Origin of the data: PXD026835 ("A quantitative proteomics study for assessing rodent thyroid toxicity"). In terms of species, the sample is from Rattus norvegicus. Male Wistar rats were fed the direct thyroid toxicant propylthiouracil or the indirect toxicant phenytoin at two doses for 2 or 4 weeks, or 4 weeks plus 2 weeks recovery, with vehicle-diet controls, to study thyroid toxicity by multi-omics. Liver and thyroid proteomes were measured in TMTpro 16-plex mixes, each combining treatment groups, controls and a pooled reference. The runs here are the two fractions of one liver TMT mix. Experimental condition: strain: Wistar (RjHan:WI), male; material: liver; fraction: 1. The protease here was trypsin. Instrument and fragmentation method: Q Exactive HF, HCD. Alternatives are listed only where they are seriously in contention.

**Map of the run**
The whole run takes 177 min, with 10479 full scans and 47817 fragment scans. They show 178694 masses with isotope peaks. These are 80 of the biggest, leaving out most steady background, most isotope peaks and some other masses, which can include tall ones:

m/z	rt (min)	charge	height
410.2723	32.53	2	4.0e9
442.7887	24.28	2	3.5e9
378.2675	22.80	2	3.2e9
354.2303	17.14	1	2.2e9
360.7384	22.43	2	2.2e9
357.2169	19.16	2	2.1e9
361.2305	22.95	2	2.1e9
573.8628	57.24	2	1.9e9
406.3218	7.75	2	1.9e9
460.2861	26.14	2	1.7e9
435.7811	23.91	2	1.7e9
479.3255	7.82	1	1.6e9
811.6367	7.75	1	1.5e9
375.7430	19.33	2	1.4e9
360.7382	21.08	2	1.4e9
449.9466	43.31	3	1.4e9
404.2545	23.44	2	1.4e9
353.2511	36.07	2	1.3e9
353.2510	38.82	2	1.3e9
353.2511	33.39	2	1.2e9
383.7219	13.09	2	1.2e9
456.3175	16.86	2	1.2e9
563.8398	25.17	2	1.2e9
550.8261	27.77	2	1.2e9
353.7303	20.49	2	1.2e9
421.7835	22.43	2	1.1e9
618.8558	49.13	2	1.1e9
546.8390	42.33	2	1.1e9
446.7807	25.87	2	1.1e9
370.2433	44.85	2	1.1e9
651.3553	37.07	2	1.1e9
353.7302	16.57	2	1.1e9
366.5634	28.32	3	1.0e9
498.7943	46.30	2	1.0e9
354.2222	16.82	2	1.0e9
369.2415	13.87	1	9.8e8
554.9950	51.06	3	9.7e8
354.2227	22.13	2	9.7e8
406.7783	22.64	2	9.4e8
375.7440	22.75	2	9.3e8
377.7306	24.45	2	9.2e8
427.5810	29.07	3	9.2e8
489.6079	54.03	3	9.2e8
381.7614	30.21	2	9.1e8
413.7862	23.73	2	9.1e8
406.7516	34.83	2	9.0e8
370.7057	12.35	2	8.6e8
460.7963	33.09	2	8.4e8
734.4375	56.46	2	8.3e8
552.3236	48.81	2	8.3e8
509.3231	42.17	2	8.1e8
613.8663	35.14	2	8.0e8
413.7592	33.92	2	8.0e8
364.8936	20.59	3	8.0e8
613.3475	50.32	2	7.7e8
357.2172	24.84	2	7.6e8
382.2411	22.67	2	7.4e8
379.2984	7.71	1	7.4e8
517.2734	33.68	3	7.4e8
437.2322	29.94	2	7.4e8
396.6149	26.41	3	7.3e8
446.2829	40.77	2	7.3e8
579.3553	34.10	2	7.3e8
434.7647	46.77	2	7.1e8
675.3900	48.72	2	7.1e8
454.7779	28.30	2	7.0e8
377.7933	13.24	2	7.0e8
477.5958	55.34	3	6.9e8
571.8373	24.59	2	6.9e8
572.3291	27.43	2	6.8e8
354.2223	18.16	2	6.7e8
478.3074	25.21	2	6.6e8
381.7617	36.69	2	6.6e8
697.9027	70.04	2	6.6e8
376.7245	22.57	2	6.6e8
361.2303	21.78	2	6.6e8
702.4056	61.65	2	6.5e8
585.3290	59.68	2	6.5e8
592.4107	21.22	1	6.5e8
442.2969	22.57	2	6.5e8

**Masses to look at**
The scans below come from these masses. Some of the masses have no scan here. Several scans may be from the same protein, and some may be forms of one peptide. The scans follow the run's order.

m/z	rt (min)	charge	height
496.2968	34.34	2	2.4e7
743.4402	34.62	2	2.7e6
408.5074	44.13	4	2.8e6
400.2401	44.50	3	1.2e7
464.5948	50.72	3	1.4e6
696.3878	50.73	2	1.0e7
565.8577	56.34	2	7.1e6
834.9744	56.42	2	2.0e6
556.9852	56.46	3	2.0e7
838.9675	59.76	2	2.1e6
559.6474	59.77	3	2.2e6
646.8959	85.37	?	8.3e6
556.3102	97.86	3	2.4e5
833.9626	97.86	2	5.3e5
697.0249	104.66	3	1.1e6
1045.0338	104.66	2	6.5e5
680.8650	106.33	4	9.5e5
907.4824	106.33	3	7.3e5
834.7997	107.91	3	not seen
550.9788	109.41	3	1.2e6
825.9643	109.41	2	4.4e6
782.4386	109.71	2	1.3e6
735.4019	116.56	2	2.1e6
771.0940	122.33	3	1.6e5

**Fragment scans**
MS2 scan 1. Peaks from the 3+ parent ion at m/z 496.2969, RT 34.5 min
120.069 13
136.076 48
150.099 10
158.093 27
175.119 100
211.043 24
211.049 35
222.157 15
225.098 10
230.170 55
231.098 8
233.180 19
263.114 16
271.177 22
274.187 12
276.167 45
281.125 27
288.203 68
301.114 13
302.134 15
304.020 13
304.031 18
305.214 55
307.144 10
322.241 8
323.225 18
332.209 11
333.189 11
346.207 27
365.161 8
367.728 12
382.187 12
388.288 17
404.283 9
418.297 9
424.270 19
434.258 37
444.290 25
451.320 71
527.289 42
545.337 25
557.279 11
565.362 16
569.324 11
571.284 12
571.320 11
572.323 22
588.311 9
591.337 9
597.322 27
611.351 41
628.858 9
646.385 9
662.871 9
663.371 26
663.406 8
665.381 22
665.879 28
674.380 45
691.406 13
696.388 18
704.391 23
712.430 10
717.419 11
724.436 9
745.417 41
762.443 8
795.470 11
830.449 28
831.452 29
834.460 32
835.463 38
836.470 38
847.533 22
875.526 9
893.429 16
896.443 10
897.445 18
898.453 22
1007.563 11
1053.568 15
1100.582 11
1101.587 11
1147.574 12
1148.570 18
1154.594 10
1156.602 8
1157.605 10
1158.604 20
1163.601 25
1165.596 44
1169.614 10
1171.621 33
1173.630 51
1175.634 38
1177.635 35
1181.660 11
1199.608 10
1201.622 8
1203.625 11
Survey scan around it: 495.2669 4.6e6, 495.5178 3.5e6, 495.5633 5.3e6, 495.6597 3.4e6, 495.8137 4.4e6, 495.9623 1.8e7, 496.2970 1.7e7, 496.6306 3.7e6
Possible identities:
1) [TMTpro]-RTEALC[Carbamidomethyl]K[TMTpro] selected as M+1 [possible]
Fragment annotation:
ion	m/z
y1	451.320
tag ion	305.214
b3-NH3	674.380
y2	611.351
b4-NH3	745.417
b3++	346.207
b2-NH3	545.337
a5	847.533
b3	691.406
y4	795.470
y3	724.436
b5	875.526
a3	663.406
b4	762.443

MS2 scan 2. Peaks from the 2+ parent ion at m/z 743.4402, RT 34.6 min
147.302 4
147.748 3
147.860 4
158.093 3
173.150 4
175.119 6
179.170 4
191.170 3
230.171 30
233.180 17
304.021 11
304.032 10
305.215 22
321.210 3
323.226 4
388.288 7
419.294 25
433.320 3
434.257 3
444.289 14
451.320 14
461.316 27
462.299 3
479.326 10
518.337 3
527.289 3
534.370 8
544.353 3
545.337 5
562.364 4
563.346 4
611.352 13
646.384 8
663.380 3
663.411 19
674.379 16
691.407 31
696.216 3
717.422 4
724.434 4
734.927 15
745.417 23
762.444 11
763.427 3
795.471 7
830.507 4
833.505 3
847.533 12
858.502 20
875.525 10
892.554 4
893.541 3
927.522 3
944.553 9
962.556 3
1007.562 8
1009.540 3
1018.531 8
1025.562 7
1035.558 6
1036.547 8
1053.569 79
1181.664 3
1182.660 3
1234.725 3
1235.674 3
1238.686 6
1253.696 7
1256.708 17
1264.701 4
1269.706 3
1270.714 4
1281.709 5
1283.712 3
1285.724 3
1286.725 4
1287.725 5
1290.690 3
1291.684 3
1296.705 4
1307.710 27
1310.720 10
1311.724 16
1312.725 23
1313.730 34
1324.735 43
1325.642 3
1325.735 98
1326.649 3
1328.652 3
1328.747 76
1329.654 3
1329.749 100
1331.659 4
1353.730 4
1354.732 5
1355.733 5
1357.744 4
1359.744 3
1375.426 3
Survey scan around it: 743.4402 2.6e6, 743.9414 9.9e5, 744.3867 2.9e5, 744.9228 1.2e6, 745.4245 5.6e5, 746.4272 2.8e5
Possible identities:
1) [TMTpro]-RTEALC[Carbamidomethyl]K[TMTpro] [confident]
Fragment annotation:
ion	m/z
b3	691.407
b1	461.316
b4-NH3	745.417
tag ion	305.215
b5-NH3	858.502
a3	663.411
b3-NH3	674.379
p-NH3++	734.927
y1	451.320
y2	611.352
a5	847.533
b4	762.444
b5	875.525
b6-NH3	1018.531
a2	534.370
y6-H2O	1007.562
y4	795.471
y6	1025.562
b6	1035.558
b2-NH3	545.337
b2	562.364
y3	724.434
b2-H2O	544.353
a1	433.320

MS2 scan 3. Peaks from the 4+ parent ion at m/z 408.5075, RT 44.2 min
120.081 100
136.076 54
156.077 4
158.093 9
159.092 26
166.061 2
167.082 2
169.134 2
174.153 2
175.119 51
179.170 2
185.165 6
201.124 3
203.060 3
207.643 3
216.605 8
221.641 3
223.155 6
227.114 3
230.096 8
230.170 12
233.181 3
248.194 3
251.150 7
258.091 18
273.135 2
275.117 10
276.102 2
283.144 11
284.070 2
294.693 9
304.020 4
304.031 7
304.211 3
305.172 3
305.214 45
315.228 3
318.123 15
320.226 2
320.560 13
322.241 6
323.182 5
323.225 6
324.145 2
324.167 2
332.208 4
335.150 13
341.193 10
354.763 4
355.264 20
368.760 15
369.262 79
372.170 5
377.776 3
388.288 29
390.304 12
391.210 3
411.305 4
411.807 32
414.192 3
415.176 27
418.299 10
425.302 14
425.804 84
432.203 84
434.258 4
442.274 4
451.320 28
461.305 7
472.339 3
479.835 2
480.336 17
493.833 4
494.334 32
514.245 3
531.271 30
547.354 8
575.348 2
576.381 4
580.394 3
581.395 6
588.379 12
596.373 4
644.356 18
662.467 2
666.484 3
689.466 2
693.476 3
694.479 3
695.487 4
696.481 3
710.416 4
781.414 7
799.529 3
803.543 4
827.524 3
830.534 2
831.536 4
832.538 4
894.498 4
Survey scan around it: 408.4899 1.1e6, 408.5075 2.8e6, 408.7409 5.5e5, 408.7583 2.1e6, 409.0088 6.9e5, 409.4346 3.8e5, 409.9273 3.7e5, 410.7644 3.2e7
Possible identities:
1) [TMTpro]-K[TMTpro]IHLVPC[Carbamidomethyl]R [confident]
Fragment annotation:
ion	m/z
y3	432.203
b2++	425.804
b1++	369.262
y1	175.119
tag ion	305.214
b3++	494.334
y4	531.271
y3-NH3	415.176
y5	644.356
y2-NH3	318.123
y2	335.150
y1-NH3	158.093
y3++	216.605
y6	781.414
y7	894.498
y6++	391.210
y4-NH3	514.245
y3-H2O	414.192

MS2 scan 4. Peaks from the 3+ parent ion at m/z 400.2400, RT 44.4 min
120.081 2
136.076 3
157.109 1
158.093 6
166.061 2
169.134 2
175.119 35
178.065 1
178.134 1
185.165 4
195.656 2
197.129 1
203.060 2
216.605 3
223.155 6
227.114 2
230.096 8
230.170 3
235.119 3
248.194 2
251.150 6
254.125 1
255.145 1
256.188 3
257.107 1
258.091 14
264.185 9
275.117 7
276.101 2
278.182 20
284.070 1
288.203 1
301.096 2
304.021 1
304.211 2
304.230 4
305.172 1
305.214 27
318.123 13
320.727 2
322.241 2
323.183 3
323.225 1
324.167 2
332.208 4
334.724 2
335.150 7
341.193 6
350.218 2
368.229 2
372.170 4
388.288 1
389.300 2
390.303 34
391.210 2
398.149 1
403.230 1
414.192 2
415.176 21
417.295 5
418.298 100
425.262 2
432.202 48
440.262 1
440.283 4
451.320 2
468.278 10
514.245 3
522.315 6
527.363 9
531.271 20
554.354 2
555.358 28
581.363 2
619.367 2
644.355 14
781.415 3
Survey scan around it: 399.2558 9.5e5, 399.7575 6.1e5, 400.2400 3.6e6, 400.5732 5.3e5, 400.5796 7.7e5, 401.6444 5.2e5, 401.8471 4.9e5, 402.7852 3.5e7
Compared with scan 3, the neutral mass is about 432.30 Da lighter. Recurring here: that scan's y1, y2, y3, y3++, y4, y5, y6 and y6++. Shifted by that mass, divided by the ion's charge: that scan's b3++ to 278.182 (b2++ here).
Possible identities:
1) [TMTpro]-IHLVPC[Carbamidomethyl]R [confident]
Fragment annotation:
ion	m/z
b1	418.298
y3	432.202
y1	175.119
a1	390.303
b2	555.358
tag ion	305.214
y3-NH3	415.176
b2++	278.182
y4	531.271
y5	644.355
internal-PC[Carbamidomethyl]	258.091
y2-NH3	318.123
a2	527.363
internal-PC[Carbamidomethyl]-CO	230.096
y2	335.150
y1-NH3	158.093
internal-HL-CO	223.155
internal-HL	251.150
y3++	216.605
y6	781.415
y4-NH3	514.245
b3++	334.724
internal-VP-CO	169.134
y6++	391.210
y3-H2O	414.192
internal-HLV	350.218
internal-VP	197.129
y1-H2O	157.109

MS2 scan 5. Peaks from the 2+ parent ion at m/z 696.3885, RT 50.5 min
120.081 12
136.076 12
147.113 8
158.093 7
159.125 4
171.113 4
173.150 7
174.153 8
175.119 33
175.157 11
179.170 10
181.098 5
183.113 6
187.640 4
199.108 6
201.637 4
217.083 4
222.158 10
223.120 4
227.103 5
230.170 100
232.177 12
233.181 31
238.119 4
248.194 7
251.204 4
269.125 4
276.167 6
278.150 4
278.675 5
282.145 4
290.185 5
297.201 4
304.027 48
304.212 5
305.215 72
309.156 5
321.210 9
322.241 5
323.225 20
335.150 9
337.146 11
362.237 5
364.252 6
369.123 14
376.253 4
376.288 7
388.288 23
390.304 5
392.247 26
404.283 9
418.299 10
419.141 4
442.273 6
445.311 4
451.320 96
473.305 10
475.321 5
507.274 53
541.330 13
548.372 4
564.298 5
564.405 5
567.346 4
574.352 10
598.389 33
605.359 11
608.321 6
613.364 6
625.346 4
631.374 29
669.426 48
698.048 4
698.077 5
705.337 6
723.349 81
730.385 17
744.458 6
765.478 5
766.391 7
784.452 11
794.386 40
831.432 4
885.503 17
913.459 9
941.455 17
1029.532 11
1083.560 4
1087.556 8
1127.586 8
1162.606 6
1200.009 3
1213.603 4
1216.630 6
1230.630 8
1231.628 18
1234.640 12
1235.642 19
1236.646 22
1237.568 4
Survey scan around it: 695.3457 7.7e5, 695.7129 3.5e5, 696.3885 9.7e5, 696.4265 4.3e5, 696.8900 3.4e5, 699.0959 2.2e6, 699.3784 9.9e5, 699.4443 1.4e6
Possible identities:
1) [TMTpro]-SDTDAFK[TMTpro] [confident]
Fragment annotation:
ion	m/z
y1	451.320
b4	723.349
tag ion	305.215
b2	507.274
y3	669.426
b5	794.386
y2	598.389
b1	392.247
b6	941.455
y5	885.503
immonium F	120.081
y4	784.452
a6	913.459
a5	766.391
a1	364.252
b3	608.321
b4-H2O	705.337

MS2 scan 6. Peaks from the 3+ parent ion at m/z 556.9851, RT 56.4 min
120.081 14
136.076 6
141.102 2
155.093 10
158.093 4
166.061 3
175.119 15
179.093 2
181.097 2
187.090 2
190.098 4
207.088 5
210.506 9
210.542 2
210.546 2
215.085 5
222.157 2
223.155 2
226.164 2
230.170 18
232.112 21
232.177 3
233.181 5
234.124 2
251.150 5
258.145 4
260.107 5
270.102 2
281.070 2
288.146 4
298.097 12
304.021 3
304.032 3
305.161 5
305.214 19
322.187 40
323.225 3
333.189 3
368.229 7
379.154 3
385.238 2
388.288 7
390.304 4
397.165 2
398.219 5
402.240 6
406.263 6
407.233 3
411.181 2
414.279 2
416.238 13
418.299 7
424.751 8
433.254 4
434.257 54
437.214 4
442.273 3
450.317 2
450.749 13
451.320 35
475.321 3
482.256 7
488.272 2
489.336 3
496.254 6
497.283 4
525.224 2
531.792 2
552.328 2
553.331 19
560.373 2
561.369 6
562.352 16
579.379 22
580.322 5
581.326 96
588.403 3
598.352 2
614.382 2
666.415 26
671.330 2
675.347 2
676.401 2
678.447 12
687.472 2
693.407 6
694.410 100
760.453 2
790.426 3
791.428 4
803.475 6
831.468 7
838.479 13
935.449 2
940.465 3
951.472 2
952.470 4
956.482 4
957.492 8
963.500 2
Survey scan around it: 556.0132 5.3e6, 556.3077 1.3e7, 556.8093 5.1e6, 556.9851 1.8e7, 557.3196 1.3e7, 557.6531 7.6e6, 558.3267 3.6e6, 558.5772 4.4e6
Possible identities:
1) [TMTpro]-EFLHC[Carbamidomethyl]VQK[TMTpro] [confident]
Fragment annotation:
ion	m/z
b3	694.410
b2	581.326
b1	434.257
y1	451.320
a3	666.415
y2	579.379
internal-C[Carbamidomethyl]V-CO	232.112
tag ion	305.214
a2	553.331
y2-NH3	562.352
immonium F	120.081
b4++	416.238
y4	838.479
internal-HC[Carbamidomethyl]	298.097
y3	678.447
b4	831.468
b5++	496.254
y2-H2O	561.369
a4	803.475
a1	406.263
internal-FLH	398.219
internal-C[Carbamidomethyl]V	260.107
internal-LH	251.150
b4-H2O++	407.233
b3-H2O	676.401
internal-HC[Carbamidomethyl]-CO	270.102
internal-LH-CO	223.155
internal-HC[Carbamidomethyl]VQ	525.224
y5++	488.272
internal-HC[Carbamidomethyl]V	397.165
y1++	226.164
internal-LHC[Carbamidomethyl]	411.181

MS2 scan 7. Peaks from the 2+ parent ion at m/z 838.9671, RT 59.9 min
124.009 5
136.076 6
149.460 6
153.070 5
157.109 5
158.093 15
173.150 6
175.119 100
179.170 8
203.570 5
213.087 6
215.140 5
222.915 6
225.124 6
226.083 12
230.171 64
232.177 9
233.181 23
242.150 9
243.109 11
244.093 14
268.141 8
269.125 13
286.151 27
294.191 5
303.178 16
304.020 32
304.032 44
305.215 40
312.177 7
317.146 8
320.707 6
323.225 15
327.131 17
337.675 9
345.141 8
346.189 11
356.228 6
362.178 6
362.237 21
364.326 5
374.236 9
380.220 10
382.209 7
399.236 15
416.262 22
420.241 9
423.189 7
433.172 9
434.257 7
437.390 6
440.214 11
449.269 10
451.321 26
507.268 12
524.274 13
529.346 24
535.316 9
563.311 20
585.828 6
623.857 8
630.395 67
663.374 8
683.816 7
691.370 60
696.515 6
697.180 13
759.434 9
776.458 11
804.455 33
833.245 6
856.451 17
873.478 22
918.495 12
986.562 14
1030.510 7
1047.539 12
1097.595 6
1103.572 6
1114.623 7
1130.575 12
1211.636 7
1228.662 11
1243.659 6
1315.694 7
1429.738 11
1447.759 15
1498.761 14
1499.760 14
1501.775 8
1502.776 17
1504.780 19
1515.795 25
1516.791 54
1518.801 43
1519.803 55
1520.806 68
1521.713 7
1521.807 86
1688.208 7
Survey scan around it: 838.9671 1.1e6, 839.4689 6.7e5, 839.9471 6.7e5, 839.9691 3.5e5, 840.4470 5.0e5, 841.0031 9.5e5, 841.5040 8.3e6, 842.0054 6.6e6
Possible identities:
1) [TMTpro]-GSNQLNETLLQR [confident]
Fragment annotation:
ion	m/z
y1	175.119
y5	630.395
b4	691.370
tag ion	305.215
b5	804.455
y2-NH3	286.151
y4	529.346
y3	416.262
y7	873.478
b1	362.237
b3	563.311
internal-NET-H2O	327.131
y7-NH3	856.451
y2	303.178
y3-NH3	399.236
y1-NH3	158.093
y8	986.562
b8-H2O	1130.575
b6	918.495
b7	1047.539
a5	776.458
y10	1228.662
b2	449.269
y6++	380.220
y6	759.434
a3	535.316
a4	663.374
internal-NET	345.141
y9	1114.623
y11	1315.694
b7-NH3	1030.510
y10-NH3	1211.636
y9-NH3	1097.595
b9-H2O	1243.659
y1-H2O	157.109

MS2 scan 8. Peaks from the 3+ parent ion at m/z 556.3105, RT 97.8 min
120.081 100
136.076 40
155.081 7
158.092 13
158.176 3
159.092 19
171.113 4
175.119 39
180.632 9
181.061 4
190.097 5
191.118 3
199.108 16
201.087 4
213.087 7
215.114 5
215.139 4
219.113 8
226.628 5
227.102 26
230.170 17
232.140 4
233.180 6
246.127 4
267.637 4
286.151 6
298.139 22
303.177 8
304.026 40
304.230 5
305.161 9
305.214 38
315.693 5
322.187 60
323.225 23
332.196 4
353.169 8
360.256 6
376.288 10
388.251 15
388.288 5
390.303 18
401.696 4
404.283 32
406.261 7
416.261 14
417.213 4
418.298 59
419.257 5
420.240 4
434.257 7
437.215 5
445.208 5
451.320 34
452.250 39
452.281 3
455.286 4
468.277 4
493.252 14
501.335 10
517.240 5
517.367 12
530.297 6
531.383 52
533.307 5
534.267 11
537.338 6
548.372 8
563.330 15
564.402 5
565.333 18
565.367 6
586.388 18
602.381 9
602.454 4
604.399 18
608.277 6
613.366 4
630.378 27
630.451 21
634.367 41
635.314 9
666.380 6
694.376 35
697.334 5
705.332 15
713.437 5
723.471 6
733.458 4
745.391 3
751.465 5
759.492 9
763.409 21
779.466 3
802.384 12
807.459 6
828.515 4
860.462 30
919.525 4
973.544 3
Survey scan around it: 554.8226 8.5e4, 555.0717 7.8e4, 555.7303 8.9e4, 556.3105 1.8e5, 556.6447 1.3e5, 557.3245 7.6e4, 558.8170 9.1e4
Possible identities:
1) [TMTpro]-M[Oxidation]LELPEAFLAGR [confident]
Fragment annotation:
ion	m/z
immonium F	120.081
y6	634.367
b1	452.250
y1	175.119
tag ion	305.214
b3	694.376
y8	860.462
b3-CH4SO	630.378
internal-PEA	298.139
y7	763.409
b2	565.333
y5	563.330
y4	416.261
y1-NH3	158.092
b2-CH4SO	501.335
y3	303.177
a2	537.338
a3	666.380
b4	807.459
y3-NH3	286.151
internal-PEAF	445.208
y2-NH3	215.114
y2	232.140
internal-AFL	332.196
y9	973.544
a4	779.466

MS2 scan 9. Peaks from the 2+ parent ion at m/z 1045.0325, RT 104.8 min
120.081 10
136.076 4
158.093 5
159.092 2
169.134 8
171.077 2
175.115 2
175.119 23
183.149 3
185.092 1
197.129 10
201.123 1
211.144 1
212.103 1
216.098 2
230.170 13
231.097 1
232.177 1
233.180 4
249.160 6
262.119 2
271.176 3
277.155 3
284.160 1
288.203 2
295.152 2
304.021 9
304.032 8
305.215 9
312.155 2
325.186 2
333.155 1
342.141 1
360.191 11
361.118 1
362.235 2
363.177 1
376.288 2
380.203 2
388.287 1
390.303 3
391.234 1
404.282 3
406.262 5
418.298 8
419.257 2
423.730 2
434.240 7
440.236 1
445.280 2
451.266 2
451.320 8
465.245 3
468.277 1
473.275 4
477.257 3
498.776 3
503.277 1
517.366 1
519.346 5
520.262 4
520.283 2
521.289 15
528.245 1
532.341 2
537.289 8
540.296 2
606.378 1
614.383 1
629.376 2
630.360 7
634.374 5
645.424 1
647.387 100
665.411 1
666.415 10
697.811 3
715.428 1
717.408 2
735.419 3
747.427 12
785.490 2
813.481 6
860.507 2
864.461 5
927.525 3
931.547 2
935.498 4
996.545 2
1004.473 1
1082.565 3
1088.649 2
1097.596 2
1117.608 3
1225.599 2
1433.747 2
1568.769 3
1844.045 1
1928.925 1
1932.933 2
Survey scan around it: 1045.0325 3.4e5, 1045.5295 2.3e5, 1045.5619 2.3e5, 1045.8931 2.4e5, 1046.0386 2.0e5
Possible identities:
1) [TMTpro]-TDLTEAFNMDPVYLR [confident]
Fragment annotation:
ion	m/z
y5	647.387
y1	175.119
b2	521.289
internal-PVY	360.191
internal-PV	197.129
immonium F	120.081
tag ion	305.215
internal-PV-CO	169.134
y3-NH3	434.240
y5-NH3	630.360
internal-YL-CO	249.160
b5	864.461
y1-NH3	158.093
b1	406.262
b3	634.374
immonium Y	136.076
b6	935.498
internal-PVYL	473.275
internal-YL	277.155
b4	735.419
y2-NH3	271.176
y13	1568.769
b7	1082.565
b4-H2O	717.408
y2	288.203
internal-DPV	312.155
y3	451.266
y10	1225.599
internal-FN	262.119
internal-NMD	361.118
b2-H2O	503.277
internal-TE	231.097
a3	606.378
internal-AFN	333.155

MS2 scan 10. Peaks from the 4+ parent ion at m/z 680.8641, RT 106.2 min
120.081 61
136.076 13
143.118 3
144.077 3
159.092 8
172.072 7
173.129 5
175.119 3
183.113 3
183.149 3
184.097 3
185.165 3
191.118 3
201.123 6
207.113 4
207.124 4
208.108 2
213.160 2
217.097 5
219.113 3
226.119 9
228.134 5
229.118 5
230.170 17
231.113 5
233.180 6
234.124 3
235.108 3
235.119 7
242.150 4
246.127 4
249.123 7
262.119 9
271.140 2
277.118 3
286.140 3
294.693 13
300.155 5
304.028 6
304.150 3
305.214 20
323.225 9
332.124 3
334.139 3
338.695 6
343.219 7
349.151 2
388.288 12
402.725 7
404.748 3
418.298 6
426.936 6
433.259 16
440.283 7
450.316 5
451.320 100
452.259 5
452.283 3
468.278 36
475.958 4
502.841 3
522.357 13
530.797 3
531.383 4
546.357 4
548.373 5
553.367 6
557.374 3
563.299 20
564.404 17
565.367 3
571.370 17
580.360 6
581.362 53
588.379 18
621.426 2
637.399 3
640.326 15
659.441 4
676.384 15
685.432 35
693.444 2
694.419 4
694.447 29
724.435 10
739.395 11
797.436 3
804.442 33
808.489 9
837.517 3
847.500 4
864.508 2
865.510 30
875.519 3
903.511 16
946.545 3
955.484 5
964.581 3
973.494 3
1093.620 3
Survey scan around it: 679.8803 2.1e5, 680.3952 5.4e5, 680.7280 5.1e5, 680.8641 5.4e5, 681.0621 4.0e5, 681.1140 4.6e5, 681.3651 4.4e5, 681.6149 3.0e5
Possible identities:
1) [TMTpro]-YLLNGVEFADSFNFNPHK[TMTpro] [confident]
Fragment annotation:
ion	m/z
y1	451.320
immonium F	120.081
b2	581.362
b1	468.278
y3	685.432
b5	865.510
b3	694.447
tag ion	305.214
y2	588.379
y2++	294.693
immonium Y	136.076
b4	808.489
internal-FN	262.119
internal-PH	235.119
a1	440.283
y3++	343.219
internal-NG	172.072
internal-EF-CO	249.123
internal-VE-CO	201.123
a2	553.367
internal-SF-H2O	217.097
internal-VE	229.118
internal-LN	228.134
internal-PH-CO	207.124
internal-SF-CO	207.113
b5-H2O	847.500
internal-FA	219.113
internal-SF	235.108
internal-NG-CO	144.077
internal-FN-CO	234.124
internal-FA-CO	191.118
b6	964.581
internal-FAD	334.139
internal-EF	277.118
b7	1093.620
internal-GVE	286.140
a5	837.517
y5	946.545
y6++	530.797
internal-NGV	271.140
internal-SFN	349.151

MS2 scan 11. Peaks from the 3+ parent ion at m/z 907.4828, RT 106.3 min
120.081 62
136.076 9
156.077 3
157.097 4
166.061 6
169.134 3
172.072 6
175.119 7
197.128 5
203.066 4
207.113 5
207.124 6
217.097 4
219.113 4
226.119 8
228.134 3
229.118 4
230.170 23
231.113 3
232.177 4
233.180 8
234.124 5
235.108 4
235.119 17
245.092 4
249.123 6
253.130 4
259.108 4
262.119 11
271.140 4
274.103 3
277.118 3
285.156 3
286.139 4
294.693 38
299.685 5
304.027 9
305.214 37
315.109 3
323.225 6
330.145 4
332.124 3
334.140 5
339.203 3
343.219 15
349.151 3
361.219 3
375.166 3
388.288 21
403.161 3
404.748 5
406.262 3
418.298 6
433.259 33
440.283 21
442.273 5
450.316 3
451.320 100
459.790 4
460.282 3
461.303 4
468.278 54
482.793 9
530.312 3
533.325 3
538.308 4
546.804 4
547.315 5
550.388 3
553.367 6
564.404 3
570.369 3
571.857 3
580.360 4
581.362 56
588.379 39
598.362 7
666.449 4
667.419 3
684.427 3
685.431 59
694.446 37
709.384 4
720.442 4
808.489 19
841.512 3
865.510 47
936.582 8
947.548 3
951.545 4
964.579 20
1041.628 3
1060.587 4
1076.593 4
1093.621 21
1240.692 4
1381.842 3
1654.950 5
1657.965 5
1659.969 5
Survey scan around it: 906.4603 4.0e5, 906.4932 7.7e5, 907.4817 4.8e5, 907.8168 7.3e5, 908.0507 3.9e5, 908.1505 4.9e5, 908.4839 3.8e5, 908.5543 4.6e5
Same neutral mass as scan 10, at another charge and at about the same time. The peaks in common include scan 10's b5, b6, b7, y1, y2, y2++, y3 and y3++.
Possible identities:
1) [TMTpro]-YLLNGVEFADSFNFNPHK[TMTpro] [confident]
Fragment annotation:
ion	m/z
y1	451.320
immonium F	120.081
y3	685.431
b2	581.362
b1	468.278
b5	865.510
y2	588.379
y2++	294.693
tag ion	305.214
b3	694.446
b7	1093.621
a1	440.283
b6	964.579
b4	808.489
internal-PH	235.119
y3++	343.219
internal-FN	262.119
immonium Y	136.076
a6	936.582
internal-EF-CO	249.123
internal-PH-CO	207.124
internal-NG	172.072
a2	553.367
internal-FN-CO	234.124
internal-FAD	334.140
internal-SF-CO	207.113
internal-FA	219.113
internal-NGV	271.140
internal-GV	157.097
internal-SF-H2O	217.097
a3	666.449
b8	1240.692
internal-SF	235.108
internal-GVE	286.139
internal-VE	229.118
internal-EF-H2O	259.108
b7-NH3	1076.593
internal-DS	203.066
y6	1060.587
internal-EF	277.118
y2-H2O	570.369
internal-LN	228.134
b6-NH3	947.548
internal-SFN	349.151
internal-ADS	274.103
internal-LNG	285.156
y3-H2O	667.419

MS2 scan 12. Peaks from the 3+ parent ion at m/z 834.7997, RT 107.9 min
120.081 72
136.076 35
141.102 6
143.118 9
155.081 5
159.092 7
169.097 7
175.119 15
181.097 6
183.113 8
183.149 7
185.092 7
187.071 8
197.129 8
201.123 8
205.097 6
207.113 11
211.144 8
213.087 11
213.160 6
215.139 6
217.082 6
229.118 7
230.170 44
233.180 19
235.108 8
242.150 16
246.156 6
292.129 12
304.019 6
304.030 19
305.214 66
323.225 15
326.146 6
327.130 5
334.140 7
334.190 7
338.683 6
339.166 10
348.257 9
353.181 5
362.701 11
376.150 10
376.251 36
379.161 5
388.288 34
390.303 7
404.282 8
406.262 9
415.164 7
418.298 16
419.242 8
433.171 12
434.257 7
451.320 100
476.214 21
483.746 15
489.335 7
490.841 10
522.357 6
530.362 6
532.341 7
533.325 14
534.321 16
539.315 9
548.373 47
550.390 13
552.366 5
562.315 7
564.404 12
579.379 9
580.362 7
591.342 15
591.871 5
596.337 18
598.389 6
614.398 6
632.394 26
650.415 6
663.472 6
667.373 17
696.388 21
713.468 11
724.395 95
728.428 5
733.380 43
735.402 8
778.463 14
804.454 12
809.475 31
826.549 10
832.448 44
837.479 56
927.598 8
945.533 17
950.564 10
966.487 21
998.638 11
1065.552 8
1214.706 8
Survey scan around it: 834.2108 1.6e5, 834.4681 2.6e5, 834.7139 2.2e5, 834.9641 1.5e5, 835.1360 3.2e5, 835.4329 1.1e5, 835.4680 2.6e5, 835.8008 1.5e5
Possible identities:
1) [TMTpro]-AGEGGGVIQGSASEATLVALLAAR [confident]
Fragment annotation:
ion	m/z
tag ion	305.214
b7	832.448
b6	733.380
b1	376.251
b8	945.533
a3	534.321
y1	175.119
a7	804.454
y7	713.468
y10	998.638
y8	826.549
a1	348.257
y9	927.598
y12	1214.706
b3	562.315
y2	246.156
y6	614.398

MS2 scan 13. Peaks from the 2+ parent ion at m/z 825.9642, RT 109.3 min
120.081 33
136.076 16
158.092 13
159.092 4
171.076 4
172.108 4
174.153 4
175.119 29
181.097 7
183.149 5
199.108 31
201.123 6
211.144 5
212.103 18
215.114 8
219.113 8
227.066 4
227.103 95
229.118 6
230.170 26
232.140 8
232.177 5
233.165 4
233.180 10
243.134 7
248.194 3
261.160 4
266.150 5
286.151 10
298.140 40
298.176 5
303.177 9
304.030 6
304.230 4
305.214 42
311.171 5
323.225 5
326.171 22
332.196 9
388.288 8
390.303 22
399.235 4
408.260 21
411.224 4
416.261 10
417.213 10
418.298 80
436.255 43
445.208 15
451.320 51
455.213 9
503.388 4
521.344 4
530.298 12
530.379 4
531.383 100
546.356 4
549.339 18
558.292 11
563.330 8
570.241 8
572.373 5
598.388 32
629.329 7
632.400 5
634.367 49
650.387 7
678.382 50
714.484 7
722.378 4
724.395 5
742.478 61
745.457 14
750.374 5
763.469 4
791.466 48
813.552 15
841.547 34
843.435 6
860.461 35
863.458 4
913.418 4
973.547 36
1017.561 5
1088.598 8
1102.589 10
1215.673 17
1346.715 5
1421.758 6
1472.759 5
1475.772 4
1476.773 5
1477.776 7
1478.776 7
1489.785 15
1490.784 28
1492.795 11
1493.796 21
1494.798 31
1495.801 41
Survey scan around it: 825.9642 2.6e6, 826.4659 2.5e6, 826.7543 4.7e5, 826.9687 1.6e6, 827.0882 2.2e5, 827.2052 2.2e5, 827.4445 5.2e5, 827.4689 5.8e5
Against scan 8, the neutral mass is about 16.00 Da lighter. Recurring here: scan 8's y1, y2, y3, y4, y5, y6, y8 and y9. Shifted by that mass: that scan's b1 to 436.255, b2 to 549.339, b3 to 678.382, b4 to 791.466.
Possible identities:
1) [TMTpro]-MLELPEAFLAGR [confident]
Fragment annotation:
ion	m/z
b3	678.382
y6	634.367
b4	791.466
b1	436.255
tag ion	305.214
internal-PEA	298.140
y9	973.547
y8	860.461
immonium F	120.081
y1	175.119
a1	408.260
b2	549.339
y11	1215.673
internal-PEAF	445.208
y1-NH3	158.092
internal-PEAFL	558.292
y10	1102.589
y4	416.261
y3-NH3	286.151
internal-AFL	332.196
y3	303.177
y2	232.140
b7	1088.598
y2-NH3	215.114
y5	563.330
a3	650.387
internal-PEAFLA	629.329
y8-NH3	843.435
b6	1017.561
internal-LPEA	411.224
a4	763.469
a2	521.344
y4-NH3	399.235

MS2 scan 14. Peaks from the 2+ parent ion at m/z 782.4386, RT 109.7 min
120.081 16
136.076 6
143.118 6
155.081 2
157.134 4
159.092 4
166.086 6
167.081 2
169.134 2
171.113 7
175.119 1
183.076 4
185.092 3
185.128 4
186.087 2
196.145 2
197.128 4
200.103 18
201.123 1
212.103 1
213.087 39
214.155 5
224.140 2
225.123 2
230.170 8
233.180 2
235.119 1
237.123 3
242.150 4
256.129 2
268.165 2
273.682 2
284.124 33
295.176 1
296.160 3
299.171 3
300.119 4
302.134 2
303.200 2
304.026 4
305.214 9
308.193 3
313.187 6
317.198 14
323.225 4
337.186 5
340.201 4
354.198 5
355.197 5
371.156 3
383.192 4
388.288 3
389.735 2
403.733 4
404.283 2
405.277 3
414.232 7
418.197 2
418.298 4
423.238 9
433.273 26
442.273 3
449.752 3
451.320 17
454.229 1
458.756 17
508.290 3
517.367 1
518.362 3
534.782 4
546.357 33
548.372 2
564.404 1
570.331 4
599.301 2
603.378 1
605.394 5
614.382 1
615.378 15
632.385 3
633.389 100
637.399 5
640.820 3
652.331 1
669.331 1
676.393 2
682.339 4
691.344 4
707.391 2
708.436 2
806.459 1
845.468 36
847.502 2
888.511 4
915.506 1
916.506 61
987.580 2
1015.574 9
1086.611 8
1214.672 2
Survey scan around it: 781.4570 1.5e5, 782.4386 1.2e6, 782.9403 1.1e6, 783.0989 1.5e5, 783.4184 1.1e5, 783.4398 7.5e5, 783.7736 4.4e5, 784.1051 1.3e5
Possible identities:
1) [TMTpro]-QLSPDAVAQLAF [confident]
Fragment annotation:
ion	m/z
b3	633.389
b6	916.506
internal-PD	213.087
b5	845.468
b2	546.357
internal-PDA	284.124
b1	433.273
internal-AQ	200.103
immonium F	120.081
b3-H2O	615.378
b7	1015.574
tag ion	305.214
b8	1086.611
internal-AV	171.113
y1	166.086
internal-AQL	313.187
internal-AV-CO	143.118
a3	605.394
internal-QL-CO	214.155
internal-SPD	300.119
internal-LA-CO	157.134
internal-LA	185.128
internal-PDAV	383.192
internal-QL	242.150
a6	888.511
internal-SPDA	371.156
y2	237.123
a1	405.277
a2	518.362
internal-VAQ	299.171
internal-SP	185.092
a7	987.580
b9	1214.672
internal-SP-H2O	167.081
internal-LS	201.123
internal-PDAVA	454.229

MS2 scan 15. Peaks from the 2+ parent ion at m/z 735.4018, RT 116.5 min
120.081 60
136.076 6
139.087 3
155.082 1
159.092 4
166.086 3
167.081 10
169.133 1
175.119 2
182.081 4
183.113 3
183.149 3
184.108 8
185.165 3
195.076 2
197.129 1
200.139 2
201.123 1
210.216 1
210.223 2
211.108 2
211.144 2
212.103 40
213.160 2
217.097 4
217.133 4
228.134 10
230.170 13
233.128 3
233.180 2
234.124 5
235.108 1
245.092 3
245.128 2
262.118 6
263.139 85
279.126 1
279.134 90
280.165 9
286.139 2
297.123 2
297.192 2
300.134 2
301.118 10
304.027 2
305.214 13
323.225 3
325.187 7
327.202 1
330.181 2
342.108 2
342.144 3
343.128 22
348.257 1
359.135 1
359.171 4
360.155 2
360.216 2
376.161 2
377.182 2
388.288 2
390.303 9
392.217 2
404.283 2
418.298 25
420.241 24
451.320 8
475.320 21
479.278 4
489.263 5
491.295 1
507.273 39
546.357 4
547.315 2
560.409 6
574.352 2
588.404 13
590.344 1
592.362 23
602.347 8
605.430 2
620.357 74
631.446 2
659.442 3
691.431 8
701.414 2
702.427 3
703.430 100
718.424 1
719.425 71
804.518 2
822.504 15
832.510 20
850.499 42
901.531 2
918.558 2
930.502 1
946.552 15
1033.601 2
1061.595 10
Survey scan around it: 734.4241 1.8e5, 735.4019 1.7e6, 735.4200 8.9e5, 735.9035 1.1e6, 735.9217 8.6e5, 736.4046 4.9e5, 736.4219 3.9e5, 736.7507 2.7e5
Possible identities:
1) [TMTpro]-DSIVLNFNPF [confident]
Fragment annotation:
ion	m/z
y2	263.139
b3	620.357
b4	719.425
immonium F	120.081
internal-NP	212.103
b2	507.273
b1	420.241
a3	592.362
b5	832.510
b6	946.552
tag ion	305.214
internal-LN	228.134
a4	691.431
b3-H2O	602.347
internal-NP-CO	184.108
internal-NF	262.118
internal-NF-CO	234.124
b2-H2O	489.263
y3-H2O	359.171
a2	479.278
y1	166.086
internal-IV-CO	185.165
internal-SI-H2O	183.113
a6	918.558
a5	804.518
b4-H2O	701.414
y3-NH3	360.155
internal-IV	213.160
y3	377.182
y2-H2O	245.128
internal-LN-CO	200.139
internal-NFN	376.161
internal-SI	201.123
internal-VLN	327.202

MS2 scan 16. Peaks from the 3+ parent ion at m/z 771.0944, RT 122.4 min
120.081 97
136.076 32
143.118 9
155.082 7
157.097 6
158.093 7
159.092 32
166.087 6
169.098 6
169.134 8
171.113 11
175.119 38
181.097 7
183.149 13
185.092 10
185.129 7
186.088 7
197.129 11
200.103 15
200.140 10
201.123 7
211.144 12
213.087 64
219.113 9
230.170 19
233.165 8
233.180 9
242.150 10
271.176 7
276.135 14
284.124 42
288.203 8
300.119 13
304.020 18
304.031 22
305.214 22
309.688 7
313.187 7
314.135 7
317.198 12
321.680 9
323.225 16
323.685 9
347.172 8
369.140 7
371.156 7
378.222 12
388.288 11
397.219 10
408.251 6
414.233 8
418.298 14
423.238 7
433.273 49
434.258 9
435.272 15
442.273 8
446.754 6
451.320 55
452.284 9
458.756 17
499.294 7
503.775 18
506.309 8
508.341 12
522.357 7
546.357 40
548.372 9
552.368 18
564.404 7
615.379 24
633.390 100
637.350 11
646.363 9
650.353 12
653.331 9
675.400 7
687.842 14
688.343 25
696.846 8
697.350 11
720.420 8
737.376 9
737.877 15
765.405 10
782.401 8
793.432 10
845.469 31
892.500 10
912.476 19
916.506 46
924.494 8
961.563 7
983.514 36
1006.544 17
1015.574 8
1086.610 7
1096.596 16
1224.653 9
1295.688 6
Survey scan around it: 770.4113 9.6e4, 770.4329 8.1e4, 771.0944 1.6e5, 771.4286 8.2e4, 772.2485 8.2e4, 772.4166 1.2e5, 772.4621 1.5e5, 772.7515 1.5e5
Possible identities:
1) [TMTpro]-QLSPDAVAQLAFQMAFLR selected as M+1 [confident]
Fragment annotation:
ion	m/z
b3	633.390
immonium F	120.081
b1	433.273
b6	916.506
internal-PDA	284.124
b2	546.357
y1	175.119
y8	983.514
b5	845.469
b3-H2O	615.379
tag ion	305.214
y7	912.476
y9	1096.596
y3	435.272
internal-SPD	300.119
y5	637.350
y6	765.405
internal-AVA	242.150
y10	1224.653
y2	288.203
b7	1015.574
y14-NH3++	782.401
internal-AFQ	347.172
y4	506.309
internal-AQL	313.187
y2-NH3	271.176
y1-NH3	158.093
b8	1086.610
internal-SPDA	371.156
y11	1295.688

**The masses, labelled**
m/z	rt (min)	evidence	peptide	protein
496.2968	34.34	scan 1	[TMTpro]-RTEALC[Carbamidomethyl]K[TMTpro] selected as M+1 (only a guess)	Cpt2, if the peptide is right
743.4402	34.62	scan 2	[TMTpro]-RTEALC[Carbamidomethyl]K[TMTpro]	Cpt2
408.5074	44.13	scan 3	[TMTpro]-K[TMTpro]IHLVPC[Carbamidomethyl]R	Ddc
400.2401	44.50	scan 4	[TMTpro]-IHLVPC[Carbamidomethyl]R	Ddc
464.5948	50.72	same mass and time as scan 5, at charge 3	[TMTpro]-SDTDAFK[TMTpro]	Cpt2
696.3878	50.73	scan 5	[TMTpro]-SDTDAFK[TMTpro]	Cpt2
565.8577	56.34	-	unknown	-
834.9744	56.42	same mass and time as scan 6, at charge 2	[TMTpro]-EFLHC[Carbamidomethyl]VQK[TMTpro]	Cpt2
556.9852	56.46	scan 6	[TMTpro]-EFLHC[Carbamidomethyl]VQK[TMTpro]	Cpt2
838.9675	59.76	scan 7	[TMTpro]-GSNQLNETLLQR	Ddc
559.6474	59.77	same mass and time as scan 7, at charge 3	[TMTpro]-GSNQLNETLLQR	Ddc
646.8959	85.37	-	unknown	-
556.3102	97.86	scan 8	[TMTpro]-M[Oxidation]LELPEAFLAGR	Ddc
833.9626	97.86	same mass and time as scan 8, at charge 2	[TMTpro]-M[Oxidation]LELPEAFLAGR	Ddc
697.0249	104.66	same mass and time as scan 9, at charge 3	[TMTpro]-TDLTEAFNMDPVYLR	Ddc
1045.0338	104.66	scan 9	[TMTpro]-TDLTEAFNMDPVYLR	Ddc
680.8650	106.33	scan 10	[TMTpro]-YLLNGVEFADSFNFNPHK[TMTpro]	Ddc
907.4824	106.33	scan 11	[TMTpro]-YLLNGVEFADSFNFNPHK[TMTpro]	Ddc
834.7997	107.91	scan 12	[TMTpro]-AGEGGGVIQGSASEATLVALLAAR	Ddc
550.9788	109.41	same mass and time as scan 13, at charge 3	[TMTpro]-MLELPEAFLAGR	Ddc
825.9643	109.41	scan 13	[TMTpro]-MLELPEAFLAGR	Ddc
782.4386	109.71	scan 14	[TMTpro]-QLSPDAVAQLAF	Cpt2
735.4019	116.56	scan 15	[TMTpro]-DSIVLNFNPF	Cpt2
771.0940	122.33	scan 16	[TMTpro]-QLSPDAVAQLAFQMAFLR selected as M+1	Cpt2

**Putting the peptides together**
- Scans 2, 5, 6, 14, 15 and 16: 6 peptides of Carnitine O-palmitoyltransferase 2, mitochondrial (Cpt2, P18886). These scans cover residues 79-85, 125-134, 183-189, 460-477 and 635-642 of its 658 residues. Scan 1 may belong here too.
- Scans 3, 4, 7, 8, 9, 10, 11, 12 and 13: 7 peptides of Aromatic-L-amino-acid decarboxylase (Ddc, P14173). These scans cover residues 125-160, 286-303, 320-334, 415-426 and 432-439 of its 480 residues.